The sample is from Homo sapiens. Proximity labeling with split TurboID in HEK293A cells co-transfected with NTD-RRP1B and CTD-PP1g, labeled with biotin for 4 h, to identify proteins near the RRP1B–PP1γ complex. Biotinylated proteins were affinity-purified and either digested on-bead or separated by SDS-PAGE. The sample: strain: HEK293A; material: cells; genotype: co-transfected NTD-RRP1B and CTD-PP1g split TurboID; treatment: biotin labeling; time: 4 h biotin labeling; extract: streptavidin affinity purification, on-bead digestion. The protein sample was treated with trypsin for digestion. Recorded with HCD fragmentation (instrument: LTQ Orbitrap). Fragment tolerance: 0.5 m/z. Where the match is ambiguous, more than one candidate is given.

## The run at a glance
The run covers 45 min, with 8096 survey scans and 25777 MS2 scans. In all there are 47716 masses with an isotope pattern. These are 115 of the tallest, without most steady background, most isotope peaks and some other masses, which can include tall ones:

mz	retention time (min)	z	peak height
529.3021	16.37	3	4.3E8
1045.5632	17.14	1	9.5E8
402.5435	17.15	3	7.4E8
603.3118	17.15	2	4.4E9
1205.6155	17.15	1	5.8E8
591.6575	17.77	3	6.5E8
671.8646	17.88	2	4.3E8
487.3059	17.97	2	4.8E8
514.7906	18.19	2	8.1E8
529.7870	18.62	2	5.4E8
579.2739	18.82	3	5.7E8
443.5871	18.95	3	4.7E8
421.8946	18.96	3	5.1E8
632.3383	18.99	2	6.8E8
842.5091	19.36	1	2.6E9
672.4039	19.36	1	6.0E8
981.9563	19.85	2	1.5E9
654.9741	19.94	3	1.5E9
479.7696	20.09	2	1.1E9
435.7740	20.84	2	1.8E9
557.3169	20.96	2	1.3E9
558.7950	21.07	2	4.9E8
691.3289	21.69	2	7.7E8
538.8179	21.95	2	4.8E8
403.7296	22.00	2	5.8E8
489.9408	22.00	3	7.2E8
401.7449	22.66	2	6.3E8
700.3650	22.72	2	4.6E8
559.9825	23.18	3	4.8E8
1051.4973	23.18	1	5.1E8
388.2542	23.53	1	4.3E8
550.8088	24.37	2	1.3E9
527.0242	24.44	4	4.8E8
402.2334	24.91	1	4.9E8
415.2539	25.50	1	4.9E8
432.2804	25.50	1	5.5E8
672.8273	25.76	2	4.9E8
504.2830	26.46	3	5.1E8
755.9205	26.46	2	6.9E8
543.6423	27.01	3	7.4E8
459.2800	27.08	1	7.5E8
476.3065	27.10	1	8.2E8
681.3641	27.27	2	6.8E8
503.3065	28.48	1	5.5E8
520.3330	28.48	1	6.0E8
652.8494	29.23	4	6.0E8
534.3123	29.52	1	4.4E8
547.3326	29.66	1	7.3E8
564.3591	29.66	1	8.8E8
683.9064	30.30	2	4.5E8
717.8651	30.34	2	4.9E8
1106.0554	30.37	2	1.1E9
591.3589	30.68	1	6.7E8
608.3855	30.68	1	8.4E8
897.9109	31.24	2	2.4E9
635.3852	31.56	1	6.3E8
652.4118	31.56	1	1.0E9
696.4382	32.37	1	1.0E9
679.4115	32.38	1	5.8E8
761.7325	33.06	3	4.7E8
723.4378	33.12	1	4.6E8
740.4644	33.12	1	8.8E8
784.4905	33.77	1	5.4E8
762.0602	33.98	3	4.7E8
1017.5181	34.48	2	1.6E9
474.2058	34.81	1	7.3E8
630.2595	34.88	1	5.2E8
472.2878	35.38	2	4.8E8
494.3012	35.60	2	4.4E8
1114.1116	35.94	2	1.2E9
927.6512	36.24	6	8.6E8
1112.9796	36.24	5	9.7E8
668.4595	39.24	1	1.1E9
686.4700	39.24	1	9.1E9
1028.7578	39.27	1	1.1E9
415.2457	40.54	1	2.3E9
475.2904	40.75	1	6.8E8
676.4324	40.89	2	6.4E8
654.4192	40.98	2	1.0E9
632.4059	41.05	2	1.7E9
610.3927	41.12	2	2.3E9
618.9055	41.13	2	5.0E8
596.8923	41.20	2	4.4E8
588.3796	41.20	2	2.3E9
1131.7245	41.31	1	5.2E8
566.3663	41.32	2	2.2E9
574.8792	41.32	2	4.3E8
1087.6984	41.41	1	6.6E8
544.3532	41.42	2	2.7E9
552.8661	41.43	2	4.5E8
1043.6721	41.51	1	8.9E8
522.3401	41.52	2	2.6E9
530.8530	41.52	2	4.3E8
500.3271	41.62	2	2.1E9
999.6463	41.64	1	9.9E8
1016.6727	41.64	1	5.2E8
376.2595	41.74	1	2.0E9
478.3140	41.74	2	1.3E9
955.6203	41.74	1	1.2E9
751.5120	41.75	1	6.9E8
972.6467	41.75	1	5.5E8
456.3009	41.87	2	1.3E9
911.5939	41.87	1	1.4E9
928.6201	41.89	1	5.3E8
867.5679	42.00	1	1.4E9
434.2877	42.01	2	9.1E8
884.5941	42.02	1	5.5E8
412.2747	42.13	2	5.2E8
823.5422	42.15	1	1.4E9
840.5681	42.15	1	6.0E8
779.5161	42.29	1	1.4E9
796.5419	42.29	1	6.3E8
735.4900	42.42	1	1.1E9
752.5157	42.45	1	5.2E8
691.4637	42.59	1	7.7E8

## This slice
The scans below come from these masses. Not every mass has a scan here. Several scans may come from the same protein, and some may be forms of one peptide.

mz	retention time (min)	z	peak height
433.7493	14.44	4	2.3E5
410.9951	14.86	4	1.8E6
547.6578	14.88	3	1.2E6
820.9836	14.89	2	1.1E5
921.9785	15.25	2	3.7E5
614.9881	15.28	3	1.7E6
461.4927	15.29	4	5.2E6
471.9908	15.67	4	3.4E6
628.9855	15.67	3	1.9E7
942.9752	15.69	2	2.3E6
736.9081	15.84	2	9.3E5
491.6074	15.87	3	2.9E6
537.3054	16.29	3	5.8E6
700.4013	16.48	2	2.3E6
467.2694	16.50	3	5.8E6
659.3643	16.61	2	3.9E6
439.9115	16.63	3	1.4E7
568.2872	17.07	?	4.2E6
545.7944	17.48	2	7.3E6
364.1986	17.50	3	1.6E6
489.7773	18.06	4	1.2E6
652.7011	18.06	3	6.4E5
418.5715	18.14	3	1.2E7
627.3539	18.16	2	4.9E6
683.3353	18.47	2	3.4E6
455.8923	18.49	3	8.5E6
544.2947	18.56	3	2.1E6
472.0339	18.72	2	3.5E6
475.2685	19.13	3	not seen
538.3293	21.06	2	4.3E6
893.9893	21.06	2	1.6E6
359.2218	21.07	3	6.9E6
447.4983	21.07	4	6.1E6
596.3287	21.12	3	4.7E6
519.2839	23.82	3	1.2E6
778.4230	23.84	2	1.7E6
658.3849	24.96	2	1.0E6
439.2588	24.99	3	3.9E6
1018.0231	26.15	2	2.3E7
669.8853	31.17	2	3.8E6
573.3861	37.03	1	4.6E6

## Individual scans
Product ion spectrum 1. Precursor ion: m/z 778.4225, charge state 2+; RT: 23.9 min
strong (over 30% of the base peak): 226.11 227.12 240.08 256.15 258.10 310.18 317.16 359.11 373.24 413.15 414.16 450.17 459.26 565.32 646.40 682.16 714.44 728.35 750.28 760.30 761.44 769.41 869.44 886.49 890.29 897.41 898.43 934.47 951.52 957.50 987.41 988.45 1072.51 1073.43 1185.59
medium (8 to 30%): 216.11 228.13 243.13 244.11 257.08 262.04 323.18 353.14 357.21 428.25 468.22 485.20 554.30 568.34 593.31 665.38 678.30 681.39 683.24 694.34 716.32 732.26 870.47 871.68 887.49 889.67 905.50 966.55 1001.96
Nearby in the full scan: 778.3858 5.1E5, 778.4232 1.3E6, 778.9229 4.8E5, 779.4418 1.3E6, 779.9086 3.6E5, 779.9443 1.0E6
Top hit: IEKIGEGTYGVVYK, confident
Source protein: Cyclin-dependent kinase 1 (CDK1, P06493)
Assigned peaks: 1072.51 = y(10), 310.18 = y(2), 1185.59 = y(11), 886.49 = y(8), 565.32 = y(5), 769.41 = parent-H2O++, 1073.43 = y(10) iso1, 728.35 = y(6), 593.31 = y(11)++, 243.13 = b(2), 353.14 = b(3)-H2O, 887.49 = y(8) iso1

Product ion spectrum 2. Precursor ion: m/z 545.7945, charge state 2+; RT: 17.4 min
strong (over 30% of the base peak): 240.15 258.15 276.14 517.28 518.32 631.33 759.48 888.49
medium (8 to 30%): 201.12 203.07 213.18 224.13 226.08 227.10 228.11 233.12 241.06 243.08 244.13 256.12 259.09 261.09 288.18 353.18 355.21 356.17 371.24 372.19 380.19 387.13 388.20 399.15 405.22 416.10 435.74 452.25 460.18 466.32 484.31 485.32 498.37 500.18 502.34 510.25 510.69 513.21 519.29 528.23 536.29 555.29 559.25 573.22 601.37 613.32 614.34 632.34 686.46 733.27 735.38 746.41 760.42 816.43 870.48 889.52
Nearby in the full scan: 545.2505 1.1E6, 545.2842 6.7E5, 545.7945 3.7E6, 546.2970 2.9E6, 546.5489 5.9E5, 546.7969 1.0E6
Top hit: AMEKILEEK, confident
Source protein: ESF1 homolog (ESF1, Q9H501)
Assigned peaks: 888.49 = y(7), 631.33 = y(5), 258.15 = y(2)-H2O, 759.48 = y(6), 276.14 = y(2), 387.13 = y(3)-H2O, 889.52 = y(7) iso1, 203.07 = b(2), 870.48 = y(7)-H2O, 510.25 = y(8)++, 405.22 = y(3), 613.32 = y(5)-H2O, 632.34 = y(5) iso1, 573.22 = b(5), 555.29 = b(5)-H2O, 380.19 = y(6)++, 460.18 = b(4), 686.46 = b(6)

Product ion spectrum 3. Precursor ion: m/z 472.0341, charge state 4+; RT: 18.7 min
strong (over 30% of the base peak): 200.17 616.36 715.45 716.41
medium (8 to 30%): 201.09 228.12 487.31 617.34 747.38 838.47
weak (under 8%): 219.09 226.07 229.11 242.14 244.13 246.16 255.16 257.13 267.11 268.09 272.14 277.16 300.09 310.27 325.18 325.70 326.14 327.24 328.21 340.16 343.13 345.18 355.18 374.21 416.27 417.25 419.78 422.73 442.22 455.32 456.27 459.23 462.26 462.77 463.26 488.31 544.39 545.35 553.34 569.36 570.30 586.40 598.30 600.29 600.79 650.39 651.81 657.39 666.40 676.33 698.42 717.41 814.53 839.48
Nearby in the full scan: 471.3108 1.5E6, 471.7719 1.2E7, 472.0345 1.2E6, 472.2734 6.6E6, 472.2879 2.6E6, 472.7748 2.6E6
Top hit: LAEKKQFEPVEIKVVK, probable
Source protein: Protein SPT2 homolog (SPTY2D1, Q68D10)
Assigned peaks: 715.45 = y(6), 716.41 = y(6) iso1, 228.12 = y(2)-H2O, 345.18 = y(3), 442.22 = b(4), 570.30 = b(5), 586.40 = y(5), 246.16 = y(2), 814.53 = y(7)

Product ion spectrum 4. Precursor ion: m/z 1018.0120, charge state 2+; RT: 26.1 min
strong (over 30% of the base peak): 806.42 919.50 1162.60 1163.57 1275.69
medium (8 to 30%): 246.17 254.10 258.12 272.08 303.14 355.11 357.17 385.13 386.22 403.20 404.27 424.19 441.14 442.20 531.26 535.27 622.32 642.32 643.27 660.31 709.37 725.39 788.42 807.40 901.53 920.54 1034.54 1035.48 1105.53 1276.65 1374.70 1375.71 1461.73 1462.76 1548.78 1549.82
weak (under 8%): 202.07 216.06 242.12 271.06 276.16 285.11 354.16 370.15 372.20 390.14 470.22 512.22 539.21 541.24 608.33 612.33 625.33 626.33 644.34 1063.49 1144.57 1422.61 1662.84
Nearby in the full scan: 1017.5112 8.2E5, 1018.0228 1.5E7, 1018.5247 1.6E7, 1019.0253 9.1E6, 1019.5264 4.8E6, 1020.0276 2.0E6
Top hit: VNDLVGTSM(+15.99)TVLQEQQQK as its M+1 isotope, probable
Assigned peaks: 531.26 = y(4), 1034.54 = b(10), 1374.70 = b(13), 642.32 = y(5)-H2O, 1105.53 = a(11), 660.31 = y(5), 442.20 = b(4), 403.20 = y(3), 424.19 = b(4)-H2O, 788.42 = y(6), 386.22 = y(3)-NH3, 901.53 = y(7), 385.13 = y(3)-H2O, 258.12 = y(2)-NH3, 1375.71 = b(13) iso1, 1035.48 = b(10) iso1, 541.24 = b(5)

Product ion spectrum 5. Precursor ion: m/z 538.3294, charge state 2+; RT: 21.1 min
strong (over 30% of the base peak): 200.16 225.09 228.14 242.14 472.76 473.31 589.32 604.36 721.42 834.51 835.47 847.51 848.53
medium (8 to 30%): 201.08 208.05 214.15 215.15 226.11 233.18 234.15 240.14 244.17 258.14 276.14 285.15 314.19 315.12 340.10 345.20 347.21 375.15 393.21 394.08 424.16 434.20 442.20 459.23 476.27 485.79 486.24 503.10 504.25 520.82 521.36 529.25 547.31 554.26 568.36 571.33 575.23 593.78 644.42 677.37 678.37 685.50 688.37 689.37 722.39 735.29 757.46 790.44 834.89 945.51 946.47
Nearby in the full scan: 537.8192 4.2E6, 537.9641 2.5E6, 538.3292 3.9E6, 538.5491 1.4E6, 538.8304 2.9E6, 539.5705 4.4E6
Top hit: IQLAEKFVK, probable
Source protein: Cap-specific mRNA (nucleoside-2'-O-)-methyltransferase 1 (CMTR1, Q8N1G2)
Assigned peaks: 834.51 = y(7), 242.14 = b(2), 721.42 = y(6), 228.14 = y(2)-H2O, 225.09 = b(2)-NH3, 393.21 = y(3), 722.39 = y(6) iso1, 521.36 = y(4), 945.51 = y(8)-NH3, 529.25 = parent-H2O++, 214.15 = a(2)

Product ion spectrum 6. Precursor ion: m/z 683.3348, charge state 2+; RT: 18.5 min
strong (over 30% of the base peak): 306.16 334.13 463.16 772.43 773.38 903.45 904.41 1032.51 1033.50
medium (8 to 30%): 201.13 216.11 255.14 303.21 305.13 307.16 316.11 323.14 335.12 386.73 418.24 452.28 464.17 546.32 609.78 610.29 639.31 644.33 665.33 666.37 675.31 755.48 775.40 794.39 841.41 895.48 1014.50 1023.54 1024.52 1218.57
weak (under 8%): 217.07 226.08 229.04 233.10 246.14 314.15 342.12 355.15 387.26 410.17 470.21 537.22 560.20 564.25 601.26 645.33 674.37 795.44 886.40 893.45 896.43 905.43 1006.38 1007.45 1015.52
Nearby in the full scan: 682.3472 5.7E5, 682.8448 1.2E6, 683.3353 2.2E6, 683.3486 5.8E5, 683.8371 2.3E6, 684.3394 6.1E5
Top hit: FWEMPEKDRK, confident
Source protein: ESF1 homolog (ESF1, Q9H501)
Assigned peaks: 772.43 = y(6), 1032.51 = y(8), 306.16 = a(2), 334.13 = b(2), 903.45 = y(7), 773.38 = y(6) iso1, 463.16 = b(3), 1033.50 = y(8) iso1, 303.21 = y(2), 546.32 = y(4), 316.11 = b(2)-H2O, 386.73 = y(6)++, 1014.50 = y(8)-H2O, 464.17 = b(3) iso1, 755.48 = y(6)-NH3, 675.31 = y(5), 418.24 = y(3), 1218.57 = y(9), 609.78 = y(9)++, 452.28 = y(7)++, 886.40 = y(7)-NH3

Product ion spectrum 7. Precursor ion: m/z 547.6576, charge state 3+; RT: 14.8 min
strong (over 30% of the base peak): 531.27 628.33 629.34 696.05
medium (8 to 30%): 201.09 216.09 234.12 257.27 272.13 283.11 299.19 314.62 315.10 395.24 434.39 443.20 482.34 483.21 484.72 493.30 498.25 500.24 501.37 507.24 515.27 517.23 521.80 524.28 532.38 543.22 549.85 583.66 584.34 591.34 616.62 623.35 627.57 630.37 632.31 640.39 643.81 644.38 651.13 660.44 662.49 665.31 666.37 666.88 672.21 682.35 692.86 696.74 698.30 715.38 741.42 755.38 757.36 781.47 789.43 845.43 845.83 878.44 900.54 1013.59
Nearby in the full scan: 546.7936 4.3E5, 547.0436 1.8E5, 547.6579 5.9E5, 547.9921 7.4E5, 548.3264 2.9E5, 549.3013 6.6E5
Top hit: KKLETDGKLPPTVSK, confident
Source protein: Protein SPT2 homolog (SPTY2D1, Q68D10)
Assigned peaks: 628.33 = y(6), 531.27 = y(5), 900.54 = b(8), 715.38 = b(6), 741.42 = y(7), 532.38 = y(5) iso1, 507.24 = b(9)++, 692.86 = y(13)++, 234.12 = y(2), 698.30 = b(6)-NH3, 521.80 = y(10)++, 216.09 = y(2)-H2O, 1013.59 = b(9), 257.27 = b(2)

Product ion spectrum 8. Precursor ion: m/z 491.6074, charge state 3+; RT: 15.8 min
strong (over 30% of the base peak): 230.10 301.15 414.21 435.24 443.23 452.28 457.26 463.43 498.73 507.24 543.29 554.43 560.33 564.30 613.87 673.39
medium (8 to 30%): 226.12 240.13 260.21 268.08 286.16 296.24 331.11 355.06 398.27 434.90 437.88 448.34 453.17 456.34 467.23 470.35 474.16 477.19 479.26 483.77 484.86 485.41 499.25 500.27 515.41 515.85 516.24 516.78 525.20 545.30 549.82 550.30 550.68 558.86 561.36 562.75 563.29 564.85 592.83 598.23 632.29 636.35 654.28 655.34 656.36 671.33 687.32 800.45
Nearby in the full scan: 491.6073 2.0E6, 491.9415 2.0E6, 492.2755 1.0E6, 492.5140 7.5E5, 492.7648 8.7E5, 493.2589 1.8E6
Top hit: ERKEQELTQAIK, confident
Source protein: ESF1 homolog (ESF1, Q9H501)
Assigned peaks: 560.33 = y(5), 673.39 = y(6), 414.21 = b(3), 543.29 = b(4), 230.10 = y(4)++, 443.23 = b(11)+++, 457.26 = b(7)++, 260.21 = y(2), 671.33 = b(5), 286.16 = b(2), 561.36 = y(5) iso1, 654.28 = b(5)-NH3, 800.45 = b(6)

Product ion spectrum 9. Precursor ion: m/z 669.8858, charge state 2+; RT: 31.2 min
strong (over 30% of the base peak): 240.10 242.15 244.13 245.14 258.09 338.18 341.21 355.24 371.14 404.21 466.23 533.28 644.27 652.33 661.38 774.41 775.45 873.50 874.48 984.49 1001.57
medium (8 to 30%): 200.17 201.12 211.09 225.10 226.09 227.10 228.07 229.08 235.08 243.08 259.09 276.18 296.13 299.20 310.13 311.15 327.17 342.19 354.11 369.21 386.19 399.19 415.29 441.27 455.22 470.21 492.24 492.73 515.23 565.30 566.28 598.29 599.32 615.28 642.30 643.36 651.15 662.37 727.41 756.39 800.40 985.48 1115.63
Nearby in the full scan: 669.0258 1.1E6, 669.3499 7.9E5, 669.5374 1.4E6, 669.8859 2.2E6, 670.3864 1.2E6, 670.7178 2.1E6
Top hit: (-17.03)-QLLQVIQEKEK, confident
Source protein: ESF1 homolog (ESF1, Q9H501)
Assigned peaks: 774.41 = y(6), 873.50 = y(7), 338.18 = b(3), 466.23 = b(4), 775.45 = y(6) iso1, 533.28 = y(4), 404.21 = y(3), 874.48 = y(7) iso1, 1001.57 = y(8), 515.23 = y(4)-H2O, 565.30 = b(5), 276.18 = y(2), 310.13 = a(3), 643.36 = y(5)-H2O, 386.19 = y(3)-H2O, 756.39 = y(6)-H2O, 225.10 = b(2)

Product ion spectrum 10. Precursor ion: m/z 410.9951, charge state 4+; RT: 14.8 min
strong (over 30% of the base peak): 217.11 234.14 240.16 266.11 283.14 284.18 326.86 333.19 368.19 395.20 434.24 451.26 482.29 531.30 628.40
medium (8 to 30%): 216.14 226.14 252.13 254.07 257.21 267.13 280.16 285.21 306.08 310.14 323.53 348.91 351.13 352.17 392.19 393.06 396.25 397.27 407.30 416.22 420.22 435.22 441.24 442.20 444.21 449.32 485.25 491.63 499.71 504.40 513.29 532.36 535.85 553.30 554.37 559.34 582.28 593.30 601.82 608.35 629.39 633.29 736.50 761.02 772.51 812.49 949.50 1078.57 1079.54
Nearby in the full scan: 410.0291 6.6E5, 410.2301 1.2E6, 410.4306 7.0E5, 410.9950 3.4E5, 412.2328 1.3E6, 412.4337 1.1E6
The same neutral mass as scan 7, in a different charge state and at about the same time. Recurring here: that scan's b(2), y(2), y(5) and y(6).
Top hit: KKLETDGKLPPTVSK, confident
Source protein: Protein SPT2 homolog (SPTY2D1, Q68D10)
Assigned peaks: 531.30 = y(5), 234.14 = y(2), 628.40 = y(6), 333.19 = y(3), 434.24 = y(4), 240.16 = b(2)-NH3, 266.11 = y(5)++, 217.11 = y(2)-NH3, 482.29 = b(4)-NH3, 257.21 = b(2), 513.29 = y(5)-H2O, 532.36 = y(5) iso1, 629.39 = y(6) iso1, 216.14 = y(2)-H2O, 772.51 = b(7), 416.22 = y(4)-H2O

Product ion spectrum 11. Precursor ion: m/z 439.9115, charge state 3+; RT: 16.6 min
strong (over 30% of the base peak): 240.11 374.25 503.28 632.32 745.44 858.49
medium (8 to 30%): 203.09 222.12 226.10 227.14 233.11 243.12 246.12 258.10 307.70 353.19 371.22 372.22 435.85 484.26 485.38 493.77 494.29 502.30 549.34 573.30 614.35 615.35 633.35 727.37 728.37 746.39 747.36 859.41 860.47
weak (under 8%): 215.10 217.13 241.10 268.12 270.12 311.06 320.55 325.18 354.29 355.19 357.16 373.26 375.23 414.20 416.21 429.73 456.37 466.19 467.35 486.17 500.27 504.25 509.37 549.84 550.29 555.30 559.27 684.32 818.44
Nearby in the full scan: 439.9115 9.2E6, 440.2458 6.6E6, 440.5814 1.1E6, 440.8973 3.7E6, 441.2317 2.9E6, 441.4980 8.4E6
Relative to scan 2, this peptide measures about 227.14 Da heavier. Shared peaks include scan 2's b(2) and b(5). Shifted by that mass, divided by the ion's charge: scan 2's y(2) to 503.28 (y(4) here), y(3) to 632.32 (y(5) here), y(5) to 858.49 (y(7) here), y(6)++ to 493.77 (y(8)++ here).
Top hit: AMEKILEEKAR, confident
Source protein: ESF1 homolog (ESF1, Q9H501)
Assigned peaks: 745.44 = y(6), 632.32 = y(5), 858.49 = y(7), 503.28 = y(4), 374.25 = y(3), 246.12 = y(2), 746.39 = y(6) iso1, 859.41 = y(7) iso1, 549.34 = y(9)-H2O++, 633.35 = y(5) iso1, 493.77 = y(8)++, 573.30 = b(5), 203.09 = b(2), 614.35 = y(5)-H2O, 728.37 = y(6)-NH3, 307.70 = y(5)-H2O++, 727.37 = y(6)-H2O, 429.73 = y(7)++, 504.25 = y(4) iso1, 555.30 = b(5)-H2O, 375.23 = y(3) iso1

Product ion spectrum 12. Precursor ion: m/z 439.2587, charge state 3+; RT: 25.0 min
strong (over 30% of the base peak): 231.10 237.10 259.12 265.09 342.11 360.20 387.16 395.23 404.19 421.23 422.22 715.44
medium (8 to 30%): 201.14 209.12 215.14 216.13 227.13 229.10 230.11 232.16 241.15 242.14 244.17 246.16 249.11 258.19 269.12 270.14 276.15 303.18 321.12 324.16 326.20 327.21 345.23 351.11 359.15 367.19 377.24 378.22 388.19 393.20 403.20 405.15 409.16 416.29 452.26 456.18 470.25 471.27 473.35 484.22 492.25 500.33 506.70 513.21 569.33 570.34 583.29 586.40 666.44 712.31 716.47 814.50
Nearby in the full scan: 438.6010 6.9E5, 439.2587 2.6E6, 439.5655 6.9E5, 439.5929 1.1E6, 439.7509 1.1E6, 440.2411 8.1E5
Against scan 3, the neutral mass is about 569.35 Da lighter. Shared peaks include scan 3's y(2), y(3), y(5), y(6) and y(7).
Top hit: QFEPVEIKVVK, confident
Source protein: Protein SPT2 homolog (SPTY2D1, Q68D10)
Assigned peaks: 259.12 = b(2)-NH3, 422.22 = b(7)++, 237.10 = y(4)++, 387.16 = b(3)-H2O, 715.44 = y(6), 473.35 = y(4), 484.22 = b(4)-H2O, 345.23 = y(3), 276.15 = b(2), 814.50 = y(7), 586.40 = y(5), 246.16 = y(2), 583.29 = b(5)-H2O, 712.31 = b(6)-H2O, 716.47 = y(6) iso1, 229.10 = y(2)-NH3, 388.19 = b(3)-H2O iso1

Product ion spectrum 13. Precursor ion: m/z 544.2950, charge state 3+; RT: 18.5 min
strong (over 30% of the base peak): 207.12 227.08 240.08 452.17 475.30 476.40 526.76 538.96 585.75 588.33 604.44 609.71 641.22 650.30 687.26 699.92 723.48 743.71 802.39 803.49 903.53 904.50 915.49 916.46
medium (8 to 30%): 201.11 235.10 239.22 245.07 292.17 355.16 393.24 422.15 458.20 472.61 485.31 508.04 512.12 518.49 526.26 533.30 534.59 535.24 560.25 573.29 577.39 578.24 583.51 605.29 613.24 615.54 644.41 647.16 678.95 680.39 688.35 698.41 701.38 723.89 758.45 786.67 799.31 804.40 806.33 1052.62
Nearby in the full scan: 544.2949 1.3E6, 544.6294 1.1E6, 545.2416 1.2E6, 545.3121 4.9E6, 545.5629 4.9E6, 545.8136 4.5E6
Top hit: SVYKTHIDVIHYR, confident
Source protein: DNA replication licensing factor MCM4 (MCM4, P33991)
Assigned peaks: 802.39 = y(6), 915.49 = y(7), 803.49 = y(6) iso1, 526.76 = y(8)++, 641.22 = y(10)++, 687.26 = y(5), 588.33 = y(4), 475.30 = y(3), 916.46 = y(7) iso1, 577.39 = y(9)++, 688.35 = y(5) iso1, 1052.62 = y(8), 458.20 = y(7)++ or y(3)-NH3, 472.61 = b(8)++

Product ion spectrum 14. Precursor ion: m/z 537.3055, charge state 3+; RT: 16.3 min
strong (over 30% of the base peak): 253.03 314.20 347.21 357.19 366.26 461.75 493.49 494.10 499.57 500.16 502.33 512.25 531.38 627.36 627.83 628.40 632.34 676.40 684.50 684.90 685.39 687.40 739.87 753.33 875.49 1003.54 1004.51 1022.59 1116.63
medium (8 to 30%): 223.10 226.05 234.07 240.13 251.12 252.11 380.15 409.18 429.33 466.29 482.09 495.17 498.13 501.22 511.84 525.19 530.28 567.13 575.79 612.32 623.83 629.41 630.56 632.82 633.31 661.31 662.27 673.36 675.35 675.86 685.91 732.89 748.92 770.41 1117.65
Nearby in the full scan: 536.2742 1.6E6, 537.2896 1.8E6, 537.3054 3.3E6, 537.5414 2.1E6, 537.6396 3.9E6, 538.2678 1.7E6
Top hit: IKDHLQSGRLDLSK, confident
Source protein: ATP-dependent RNA helicase DDX50 (DDX50, Q9BQ39)
Assigned peaks: 627.36 = y(11)++, 632.34 = b(11)++, 684.90 = y(12)++, 1003.54 = y(9), 499.57 = y(13)+++, 366.26 = y(6)++, 875.49 = y(8), 1116.63 = y(10), 502.33 = y(9)++, 347.21 = y(3), 531.38 = parent-H2O+++, 1004.51 = y(9) iso1, 357.19 = b(3), 623.83 = b(11)-NH3++ or b(11)-H2O++, 770.41 = y(7)-H2O, 234.07 = y(2), 1117.65 = y(10) iso1, 748.92 = y(13)++, 732.89 = b(13)++, 466.29 = a(4), 675.86 = y(12)-H2O++, 429.33 = y(8)-H2O++

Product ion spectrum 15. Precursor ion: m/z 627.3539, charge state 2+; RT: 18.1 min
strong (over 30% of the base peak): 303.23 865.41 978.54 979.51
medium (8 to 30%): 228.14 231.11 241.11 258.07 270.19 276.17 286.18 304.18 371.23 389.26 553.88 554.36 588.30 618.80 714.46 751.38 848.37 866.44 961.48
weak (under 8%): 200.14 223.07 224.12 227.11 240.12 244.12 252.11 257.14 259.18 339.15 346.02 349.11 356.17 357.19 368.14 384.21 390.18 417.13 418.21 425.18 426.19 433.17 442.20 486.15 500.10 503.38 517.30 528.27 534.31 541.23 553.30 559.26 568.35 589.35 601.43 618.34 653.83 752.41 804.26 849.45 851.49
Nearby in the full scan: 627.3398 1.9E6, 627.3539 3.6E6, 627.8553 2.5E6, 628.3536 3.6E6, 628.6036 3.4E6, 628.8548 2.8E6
Top hit: FKLNYAVDKR, confident
Source protein: ESF1 homolog (ESF1, Q9H501)
Assigned peaks: 303.23 = y(2), 978.54 = y(8), 865.41 = y(7), 979.51 = y(8) iso1, 866.44 = y(7) iso1, 276.17 = b(2), 588.30 = y(5), 751.38 = y(6), 389.26 = b(3), 848.37 = y(7)-NH3, 258.07 = b(2)-H2O, 371.23 = b(3)-H2O, 961.48 = y(8)-NH3, 286.18 = y(2)-NH3, 553.88 = y(9)++, 418.21 = y(3), 517.30 = y(4), 589.35 = y(5) iso1, 503.38 = b(4), 752.41 = y(6) iso1, 433.17 = y(7)++, 849.45 = y(7)-NH3 iso1, 390.18 = b(3) iso1, 618.34 = parent-H2O++

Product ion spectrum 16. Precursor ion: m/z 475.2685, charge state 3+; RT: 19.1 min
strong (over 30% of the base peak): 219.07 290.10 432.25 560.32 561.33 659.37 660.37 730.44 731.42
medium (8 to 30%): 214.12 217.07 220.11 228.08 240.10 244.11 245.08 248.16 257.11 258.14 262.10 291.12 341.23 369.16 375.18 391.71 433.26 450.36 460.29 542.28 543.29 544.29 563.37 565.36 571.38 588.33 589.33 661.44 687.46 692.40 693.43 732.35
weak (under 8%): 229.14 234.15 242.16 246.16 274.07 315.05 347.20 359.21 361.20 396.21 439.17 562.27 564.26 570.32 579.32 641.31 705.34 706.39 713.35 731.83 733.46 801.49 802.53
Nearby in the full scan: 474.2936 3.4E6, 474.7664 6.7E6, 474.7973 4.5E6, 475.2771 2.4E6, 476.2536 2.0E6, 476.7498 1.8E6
Top hit: SLPVPGALEQVASR, unlikely; else TGRYTLIEKWR as its M+1 isotope, unlikely
Different peptides fit this precursor.
Source protein: Isoform 3 of Protein Wiz (WIZ, O95785-3) (or a close relative), if the peptide is right
Assigned peaks for the first candidate: 560.32 = y(5), 432.25 = y(4), 561.33 = y(5) iso1, 262.10 = y(2), 543.29 = y(5)-NH3, 433.26 = y(4) iso1, 245.08 = y(2)-NH3, 542.28 = y(5)-H2O, 244.11 = y(2)-H2O, 802.53 = y(7)

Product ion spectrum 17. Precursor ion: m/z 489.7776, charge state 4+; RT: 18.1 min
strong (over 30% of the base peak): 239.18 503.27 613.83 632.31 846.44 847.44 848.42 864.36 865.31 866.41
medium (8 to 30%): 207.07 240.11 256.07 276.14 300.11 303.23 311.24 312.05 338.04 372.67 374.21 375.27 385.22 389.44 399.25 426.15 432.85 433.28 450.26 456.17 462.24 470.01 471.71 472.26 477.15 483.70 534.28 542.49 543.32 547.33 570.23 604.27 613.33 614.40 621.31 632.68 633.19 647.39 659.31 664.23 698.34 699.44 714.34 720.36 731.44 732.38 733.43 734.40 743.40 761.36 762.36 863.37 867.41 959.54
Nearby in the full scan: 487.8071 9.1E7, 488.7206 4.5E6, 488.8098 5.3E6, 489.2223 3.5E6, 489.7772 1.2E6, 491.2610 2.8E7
Top hit: VRLSNKVEAIDVEEAKR, confident
Source protein: DNA replication licensing factor MCM4 (MCM4, P33991)
Assigned peaks: 503.27 = y(4), 632.31 = y(5), 846.44 = y(7), 613.83 = b(11)++, 374.21 = y(3), 256.07 = b(2), 399.25 = b(7)++, 959.54 = y(8), 456.17 = b(4), 714.34 = y(6)-NH3, 698.34 = b(6), 570.23 = b(5), 303.23 = y(2), 731.44 = y(6)

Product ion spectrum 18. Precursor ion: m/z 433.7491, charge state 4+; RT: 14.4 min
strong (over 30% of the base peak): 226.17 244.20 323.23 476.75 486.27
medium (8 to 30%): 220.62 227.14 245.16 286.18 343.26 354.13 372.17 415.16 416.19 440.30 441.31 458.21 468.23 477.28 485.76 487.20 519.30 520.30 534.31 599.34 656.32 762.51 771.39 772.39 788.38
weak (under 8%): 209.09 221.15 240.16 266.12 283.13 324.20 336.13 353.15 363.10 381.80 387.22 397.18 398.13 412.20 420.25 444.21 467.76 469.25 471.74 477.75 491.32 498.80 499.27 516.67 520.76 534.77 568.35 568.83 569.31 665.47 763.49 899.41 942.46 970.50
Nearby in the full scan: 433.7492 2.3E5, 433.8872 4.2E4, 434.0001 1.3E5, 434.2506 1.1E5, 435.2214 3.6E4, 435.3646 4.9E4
Top hit: EREALGDKAPPKPVPK, confident
Source protein: Ribosome production factor 1 (RPF1, Q9H9Y2)
Assigned peaks: 244.20 = y(2), 486.27 = b(4), 226.17 = y(2)-H2O, 476.75 = b(9)-H2O++, 485.76 = b(9)++, 771.39 = b(7), 415.16 = b(3), 440.30 = y(4), 762.51 = y(7), 220.62 = y(4)++, 487.20 = b(4) iso1, 534.31 = b(10)++, 656.32 = b(6), 286.18 = b(2), 343.26 = y(3), 468.23 = b(4)-H2O, 772.39 = b(7) iso1, 599.34 = b(5), 387.22 = a(3), 970.50 = b(9), 568.35 = y(5), 665.47 = y(6), 397.18 = b(3)-H2O, 763.49 = y(7) iso1, 381.80 = y(7)++, 899.41 = b(8)

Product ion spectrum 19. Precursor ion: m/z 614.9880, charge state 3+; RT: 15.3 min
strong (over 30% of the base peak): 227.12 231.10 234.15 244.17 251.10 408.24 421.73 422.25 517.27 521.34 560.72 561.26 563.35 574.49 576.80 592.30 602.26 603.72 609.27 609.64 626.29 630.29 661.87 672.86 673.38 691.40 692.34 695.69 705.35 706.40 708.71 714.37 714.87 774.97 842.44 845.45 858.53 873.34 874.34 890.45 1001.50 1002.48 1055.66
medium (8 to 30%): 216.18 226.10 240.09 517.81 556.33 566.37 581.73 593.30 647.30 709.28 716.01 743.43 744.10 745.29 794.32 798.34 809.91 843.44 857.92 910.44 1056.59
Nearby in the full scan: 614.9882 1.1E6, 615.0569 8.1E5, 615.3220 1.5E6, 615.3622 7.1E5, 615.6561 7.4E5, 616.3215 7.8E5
Top hit: SRPSMANEKHLALSSSK, confident
Source protein: Protein SPT2 homolog (SPTY2D1, Q68D10)
Assigned peaks: 592.30 = y(6), 705.35 = y(7), 609.27 = parent-H2O+++, 421.73 = y(8)++, 873.34 = b(8), 1001.50 = b(9), 842.44 = y(8), 1002.48 = b(9) iso1, 630.29 = b(6), 626.29 = b(11)++, 521.34 = y(5), 244.17 = b(2), 708.71 = y(13)++, 706.40 = y(7) iso1, 408.24 = y(4), 661.87 = b(12)++, 234.15 = y(2), 874.34 = b(8) iso1, 216.18 = a(2) or y(2)-H2O, 843.44 = y(8) iso1, 709.28 = b(13)-H2O++, 226.10 = b(2)-H2O, 566.37 = b(16)+++, 593.30 = y(6) iso1

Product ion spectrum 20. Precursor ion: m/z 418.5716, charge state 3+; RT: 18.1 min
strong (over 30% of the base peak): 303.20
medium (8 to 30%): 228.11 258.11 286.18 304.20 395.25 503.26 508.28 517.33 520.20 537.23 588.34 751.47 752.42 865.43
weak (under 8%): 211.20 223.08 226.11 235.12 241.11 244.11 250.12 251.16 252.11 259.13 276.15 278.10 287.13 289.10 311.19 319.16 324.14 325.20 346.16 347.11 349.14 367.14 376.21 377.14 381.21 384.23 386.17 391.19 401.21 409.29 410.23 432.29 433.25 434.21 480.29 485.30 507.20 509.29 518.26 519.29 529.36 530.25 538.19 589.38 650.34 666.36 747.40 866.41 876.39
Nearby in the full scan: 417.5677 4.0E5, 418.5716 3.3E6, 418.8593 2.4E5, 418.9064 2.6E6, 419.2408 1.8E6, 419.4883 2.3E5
The same neutral mass as scan 15, at another charge and at about the same time. Recurring here: that scan's b(2), b(4), y(2), y(4), y(5), y(6), y(7) and y(7)++.
Top hit: FKLNYAVDKR, confident
Source protein: ESF1 homolog (ESF1, Q9H501)
Assigned peaks: 303.20 = y(2), 588.34 = y(5), 517.33 = y(4), 751.47 = y(6), 503.26 = b(4), 865.43 = y(7), 258.11 = b(2)-H2O, 752.42 = y(6) iso1, 589.38 = y(5) iso1, 401.21 = y(3)-NH3, 518.26 = y(4) iso1, 276.15 = b(2), 866.41 = y(7) iso1, 376.21 = y(6)++, 485.30 = b(4)-H2O, 666.36 = b(5), 433.25 = y(7)++

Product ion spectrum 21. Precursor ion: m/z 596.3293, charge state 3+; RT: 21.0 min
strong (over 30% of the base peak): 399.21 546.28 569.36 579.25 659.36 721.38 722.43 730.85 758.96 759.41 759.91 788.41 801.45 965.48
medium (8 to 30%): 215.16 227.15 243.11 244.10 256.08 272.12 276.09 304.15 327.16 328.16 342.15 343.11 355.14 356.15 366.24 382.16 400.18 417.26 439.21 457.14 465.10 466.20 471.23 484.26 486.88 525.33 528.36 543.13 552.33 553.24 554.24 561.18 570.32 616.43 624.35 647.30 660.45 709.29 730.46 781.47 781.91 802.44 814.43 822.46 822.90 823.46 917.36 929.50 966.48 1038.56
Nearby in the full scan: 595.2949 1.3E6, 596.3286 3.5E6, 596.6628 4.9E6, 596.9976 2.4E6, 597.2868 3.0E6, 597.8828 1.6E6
Top hit: AAQGPQRLPFPTGYKR, confident
Source protein: Protein SPT2 homolog (SPTY2D1, Q68D10)
Assigned peaks: 721.38 = y(6), 758.96 = y(13)++, 722.43 = y(6) iso1, 730.85 = y(12)++, 965.48 = y(8), 966.48 = y(8) iso1, 624.35 = y(5), 466.20 = y(3), 822.90 = y(14)++, 553.24 = b(6), 822.46 = b(8), 328.16 = b(4), 243.11 = a(3), 709.29 = b(7), 355.14 = b(7)++

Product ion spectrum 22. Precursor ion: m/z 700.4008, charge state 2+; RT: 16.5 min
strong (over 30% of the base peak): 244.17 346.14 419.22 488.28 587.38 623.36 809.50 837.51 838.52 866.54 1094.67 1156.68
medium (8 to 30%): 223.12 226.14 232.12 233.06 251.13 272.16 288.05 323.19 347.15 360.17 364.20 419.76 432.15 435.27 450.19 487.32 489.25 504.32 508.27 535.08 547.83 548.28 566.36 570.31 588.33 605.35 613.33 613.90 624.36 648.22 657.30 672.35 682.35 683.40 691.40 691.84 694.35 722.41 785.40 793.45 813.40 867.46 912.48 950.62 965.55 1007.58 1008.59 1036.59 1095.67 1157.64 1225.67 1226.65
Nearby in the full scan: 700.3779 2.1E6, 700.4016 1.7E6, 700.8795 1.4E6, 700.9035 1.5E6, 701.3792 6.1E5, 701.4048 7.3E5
Top hit: YSLAVGPPKKDPK, confident
Source protein: Protein SPT2 homolog (SPTY2D1, Q68D10)
Assigned peaks: 244.17 = y(2), 1156.68 = b(11), 866.54 = y(8), 346.14 = b(3)-H2O, 809.50 = y(7), 251.13 = b(2), 691.40 = parent-H2O++, 226.14 = y(2)-H2O, 1157.64 = b(11) iso1, 435.27 = b(4), 965.55 = y(9), 364.20 = b(3), 867.46 = y(8) iso1, 223.12 = a(2), 1036.59 = y(10), 1225.67 = a(12), 233.06 = b(2)-H2O, 785.40 = b(8), 487.32 = y(4)

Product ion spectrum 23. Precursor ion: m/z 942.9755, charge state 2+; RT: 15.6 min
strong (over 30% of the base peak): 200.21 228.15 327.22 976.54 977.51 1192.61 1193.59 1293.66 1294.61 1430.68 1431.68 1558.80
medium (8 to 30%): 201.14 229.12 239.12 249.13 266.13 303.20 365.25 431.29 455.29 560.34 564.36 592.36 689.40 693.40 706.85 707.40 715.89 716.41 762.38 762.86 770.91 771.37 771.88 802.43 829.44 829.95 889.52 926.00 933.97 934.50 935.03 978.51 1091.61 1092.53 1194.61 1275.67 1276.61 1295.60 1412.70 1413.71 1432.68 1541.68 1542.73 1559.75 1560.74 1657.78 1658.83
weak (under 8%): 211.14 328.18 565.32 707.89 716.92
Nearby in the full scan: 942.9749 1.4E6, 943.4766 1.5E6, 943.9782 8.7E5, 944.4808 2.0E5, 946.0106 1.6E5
Top hit: NIVQHTTDSSLEEKQR, confident
Source protein: ESF1 homolog (ESF1, Q9H501)
Assigned peaks: 1293.66 = y(11), 228.15 = b(2), 200.21 = a(2), 1430.68 = y(12), 976.54 = y(8), 1294.61 = y(11) iso1, 1192.61 = y(10), 1431.68 = y(12) iso1, 327.22 = b(3), 1193.59 = y(10) iso1, 977.51 = y(8) iso1, 1558.80 = y(13), 1559.75 = y(13) iso1, 431.29 = y(3), 1091.61 = y(9), 1541.68 = y(13)-NH3, 560.34 = y(4), 706.85 = y(12)-H2O++, 715.89 = y(12)++, 1092.53 = y(9) iso1, 1542.73 = y(13)-NH3 iso1, 1413.71 = y(12)-NH3, 770.91 = y(13)-H2O++, 455.29 = b(4), 592.36 = b(5), 689.40 = y(5), 889.52 = y(7), 1276.61 = y(11)-NH3, 829.44 = y(14)++, 564.36 = a(5), 1412.70 = y(12)-H2O, 1658.83 = y(14) iso1, 693.40 = b(6), 1275.67 = y(11)-H2O, 1657.78 = y(14), 802.43 = y(6), 303.20 = y(2), 933.97 = parent-H2O++, 211.14 = b(2)-NH3

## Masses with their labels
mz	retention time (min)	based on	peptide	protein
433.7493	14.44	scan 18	EREALGDKAPPKPVPK	RPF1
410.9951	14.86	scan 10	KKLETDGKLPPTVSK	SPTY2D1
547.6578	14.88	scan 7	KKLETDGKLPPTVSK	SPTY2D1
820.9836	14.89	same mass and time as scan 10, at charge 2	KKLETDGKLPPTVSK	SPTY2D1
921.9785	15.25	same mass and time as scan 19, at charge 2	SRPSMANEKHLALSSSK	SPTY2D1
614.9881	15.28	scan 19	SRPSMANEKHLALSSSK	SPTY2D1
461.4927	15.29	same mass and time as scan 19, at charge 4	SRPSMANEKHLALSSSK	SPTY2D1
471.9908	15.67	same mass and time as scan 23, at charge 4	NIVQHTTDSSLEEKQR	ESF1
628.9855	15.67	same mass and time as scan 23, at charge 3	NIVQHTTDSSLEEKQR	ESF1
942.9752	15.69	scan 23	NIVQHTTDSSLEEKQR	ESF1
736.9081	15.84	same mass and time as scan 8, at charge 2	ERKEQELTQAIK	ESF1
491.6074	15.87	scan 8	ERKEQELTQAIK	ESF1
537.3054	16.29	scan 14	IKDHLQSGRLDLSK	DDX50
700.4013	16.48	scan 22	YSLAVGPPKKDPK	SPTY2D1
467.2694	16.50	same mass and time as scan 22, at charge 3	YSLAVGPPKKDPK	SPTY2D1
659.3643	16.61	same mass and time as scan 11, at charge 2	AMEKILEEKAR	ESF1
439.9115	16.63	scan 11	AMEKILEEKAR	ESF1
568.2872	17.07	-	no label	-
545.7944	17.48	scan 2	AMEKILEEK	ESF1
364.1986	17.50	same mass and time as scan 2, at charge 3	AMEKILEEK	ESF1
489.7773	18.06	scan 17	VRLSNKVEAIDVEEAKR	MCM4
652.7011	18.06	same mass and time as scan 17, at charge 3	VRLSNKVEAIDVEEAKR	MCM4
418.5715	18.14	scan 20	FKLNYAVDKR	ESF1
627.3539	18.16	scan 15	FKLNYAVDKR	ESF1
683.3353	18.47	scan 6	FWEMPEKDRK	ESF1
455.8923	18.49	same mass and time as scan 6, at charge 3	FWEMPEKDRK	ESF1
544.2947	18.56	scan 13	SVYKTHIDVIHYR	MCM4
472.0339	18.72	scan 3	LAEKKQFEPVEIKVVK	SPTY2D1
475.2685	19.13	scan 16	SLPVPGALEQVASR (only a guess)	WIZ (or a close relative), if the peptide is right
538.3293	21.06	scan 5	IQLAEKFVK	CMTR1
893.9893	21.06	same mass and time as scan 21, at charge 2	AAQGPQRLPFPTGYKR	SPTY2D1
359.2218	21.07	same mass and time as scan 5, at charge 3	IQLAEKFVK	CMTR1
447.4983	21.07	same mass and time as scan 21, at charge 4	AAQGPQRLPFPTGYKR	SPTY2D1
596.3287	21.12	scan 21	AAQGPQRLPFPTGYKR	SPTY2D1
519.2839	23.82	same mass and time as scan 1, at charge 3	IEKIGEGTYGVVYK	CDK1
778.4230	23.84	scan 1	IEKIGEGTYGVVYK	CDK1
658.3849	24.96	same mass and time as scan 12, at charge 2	QFEPVEIKVVK	SPTY2D1
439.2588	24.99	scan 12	QFEPVEIKVVK	SPTY2D1
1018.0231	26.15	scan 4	VNDLVGTSM(+15.99)TVLQEQQQK as its M+1 isotope	-
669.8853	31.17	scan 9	(-17.03)-QLLQVIQEKEK	ESF1
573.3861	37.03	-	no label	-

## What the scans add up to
- Scans 2, 6, 8, 9, 11, 15, 20 and 23: 7 peptides of ESF1 homolog (ESF1, Q9H501). These scans cover residues 22-31, 47-56, 171-186, 584-594, 785-795 and 798-809 of its 851 residues.
- Scans 3, 7, 10, 12, 19, 21 and 22: 6 peptides of Protein SPT2 homolog (SPTY2D1, Q68D10). These scans cover residues 23-35, 175-190, 215-229, 265-281 and 568-583 of its 685 residues.
- Scans 13 and 17: 2 peptides of DNA replication licensing factor MCM4 (MCM4, P33991). These scans cover residues 410-422 and 747-763 of its 863 residues.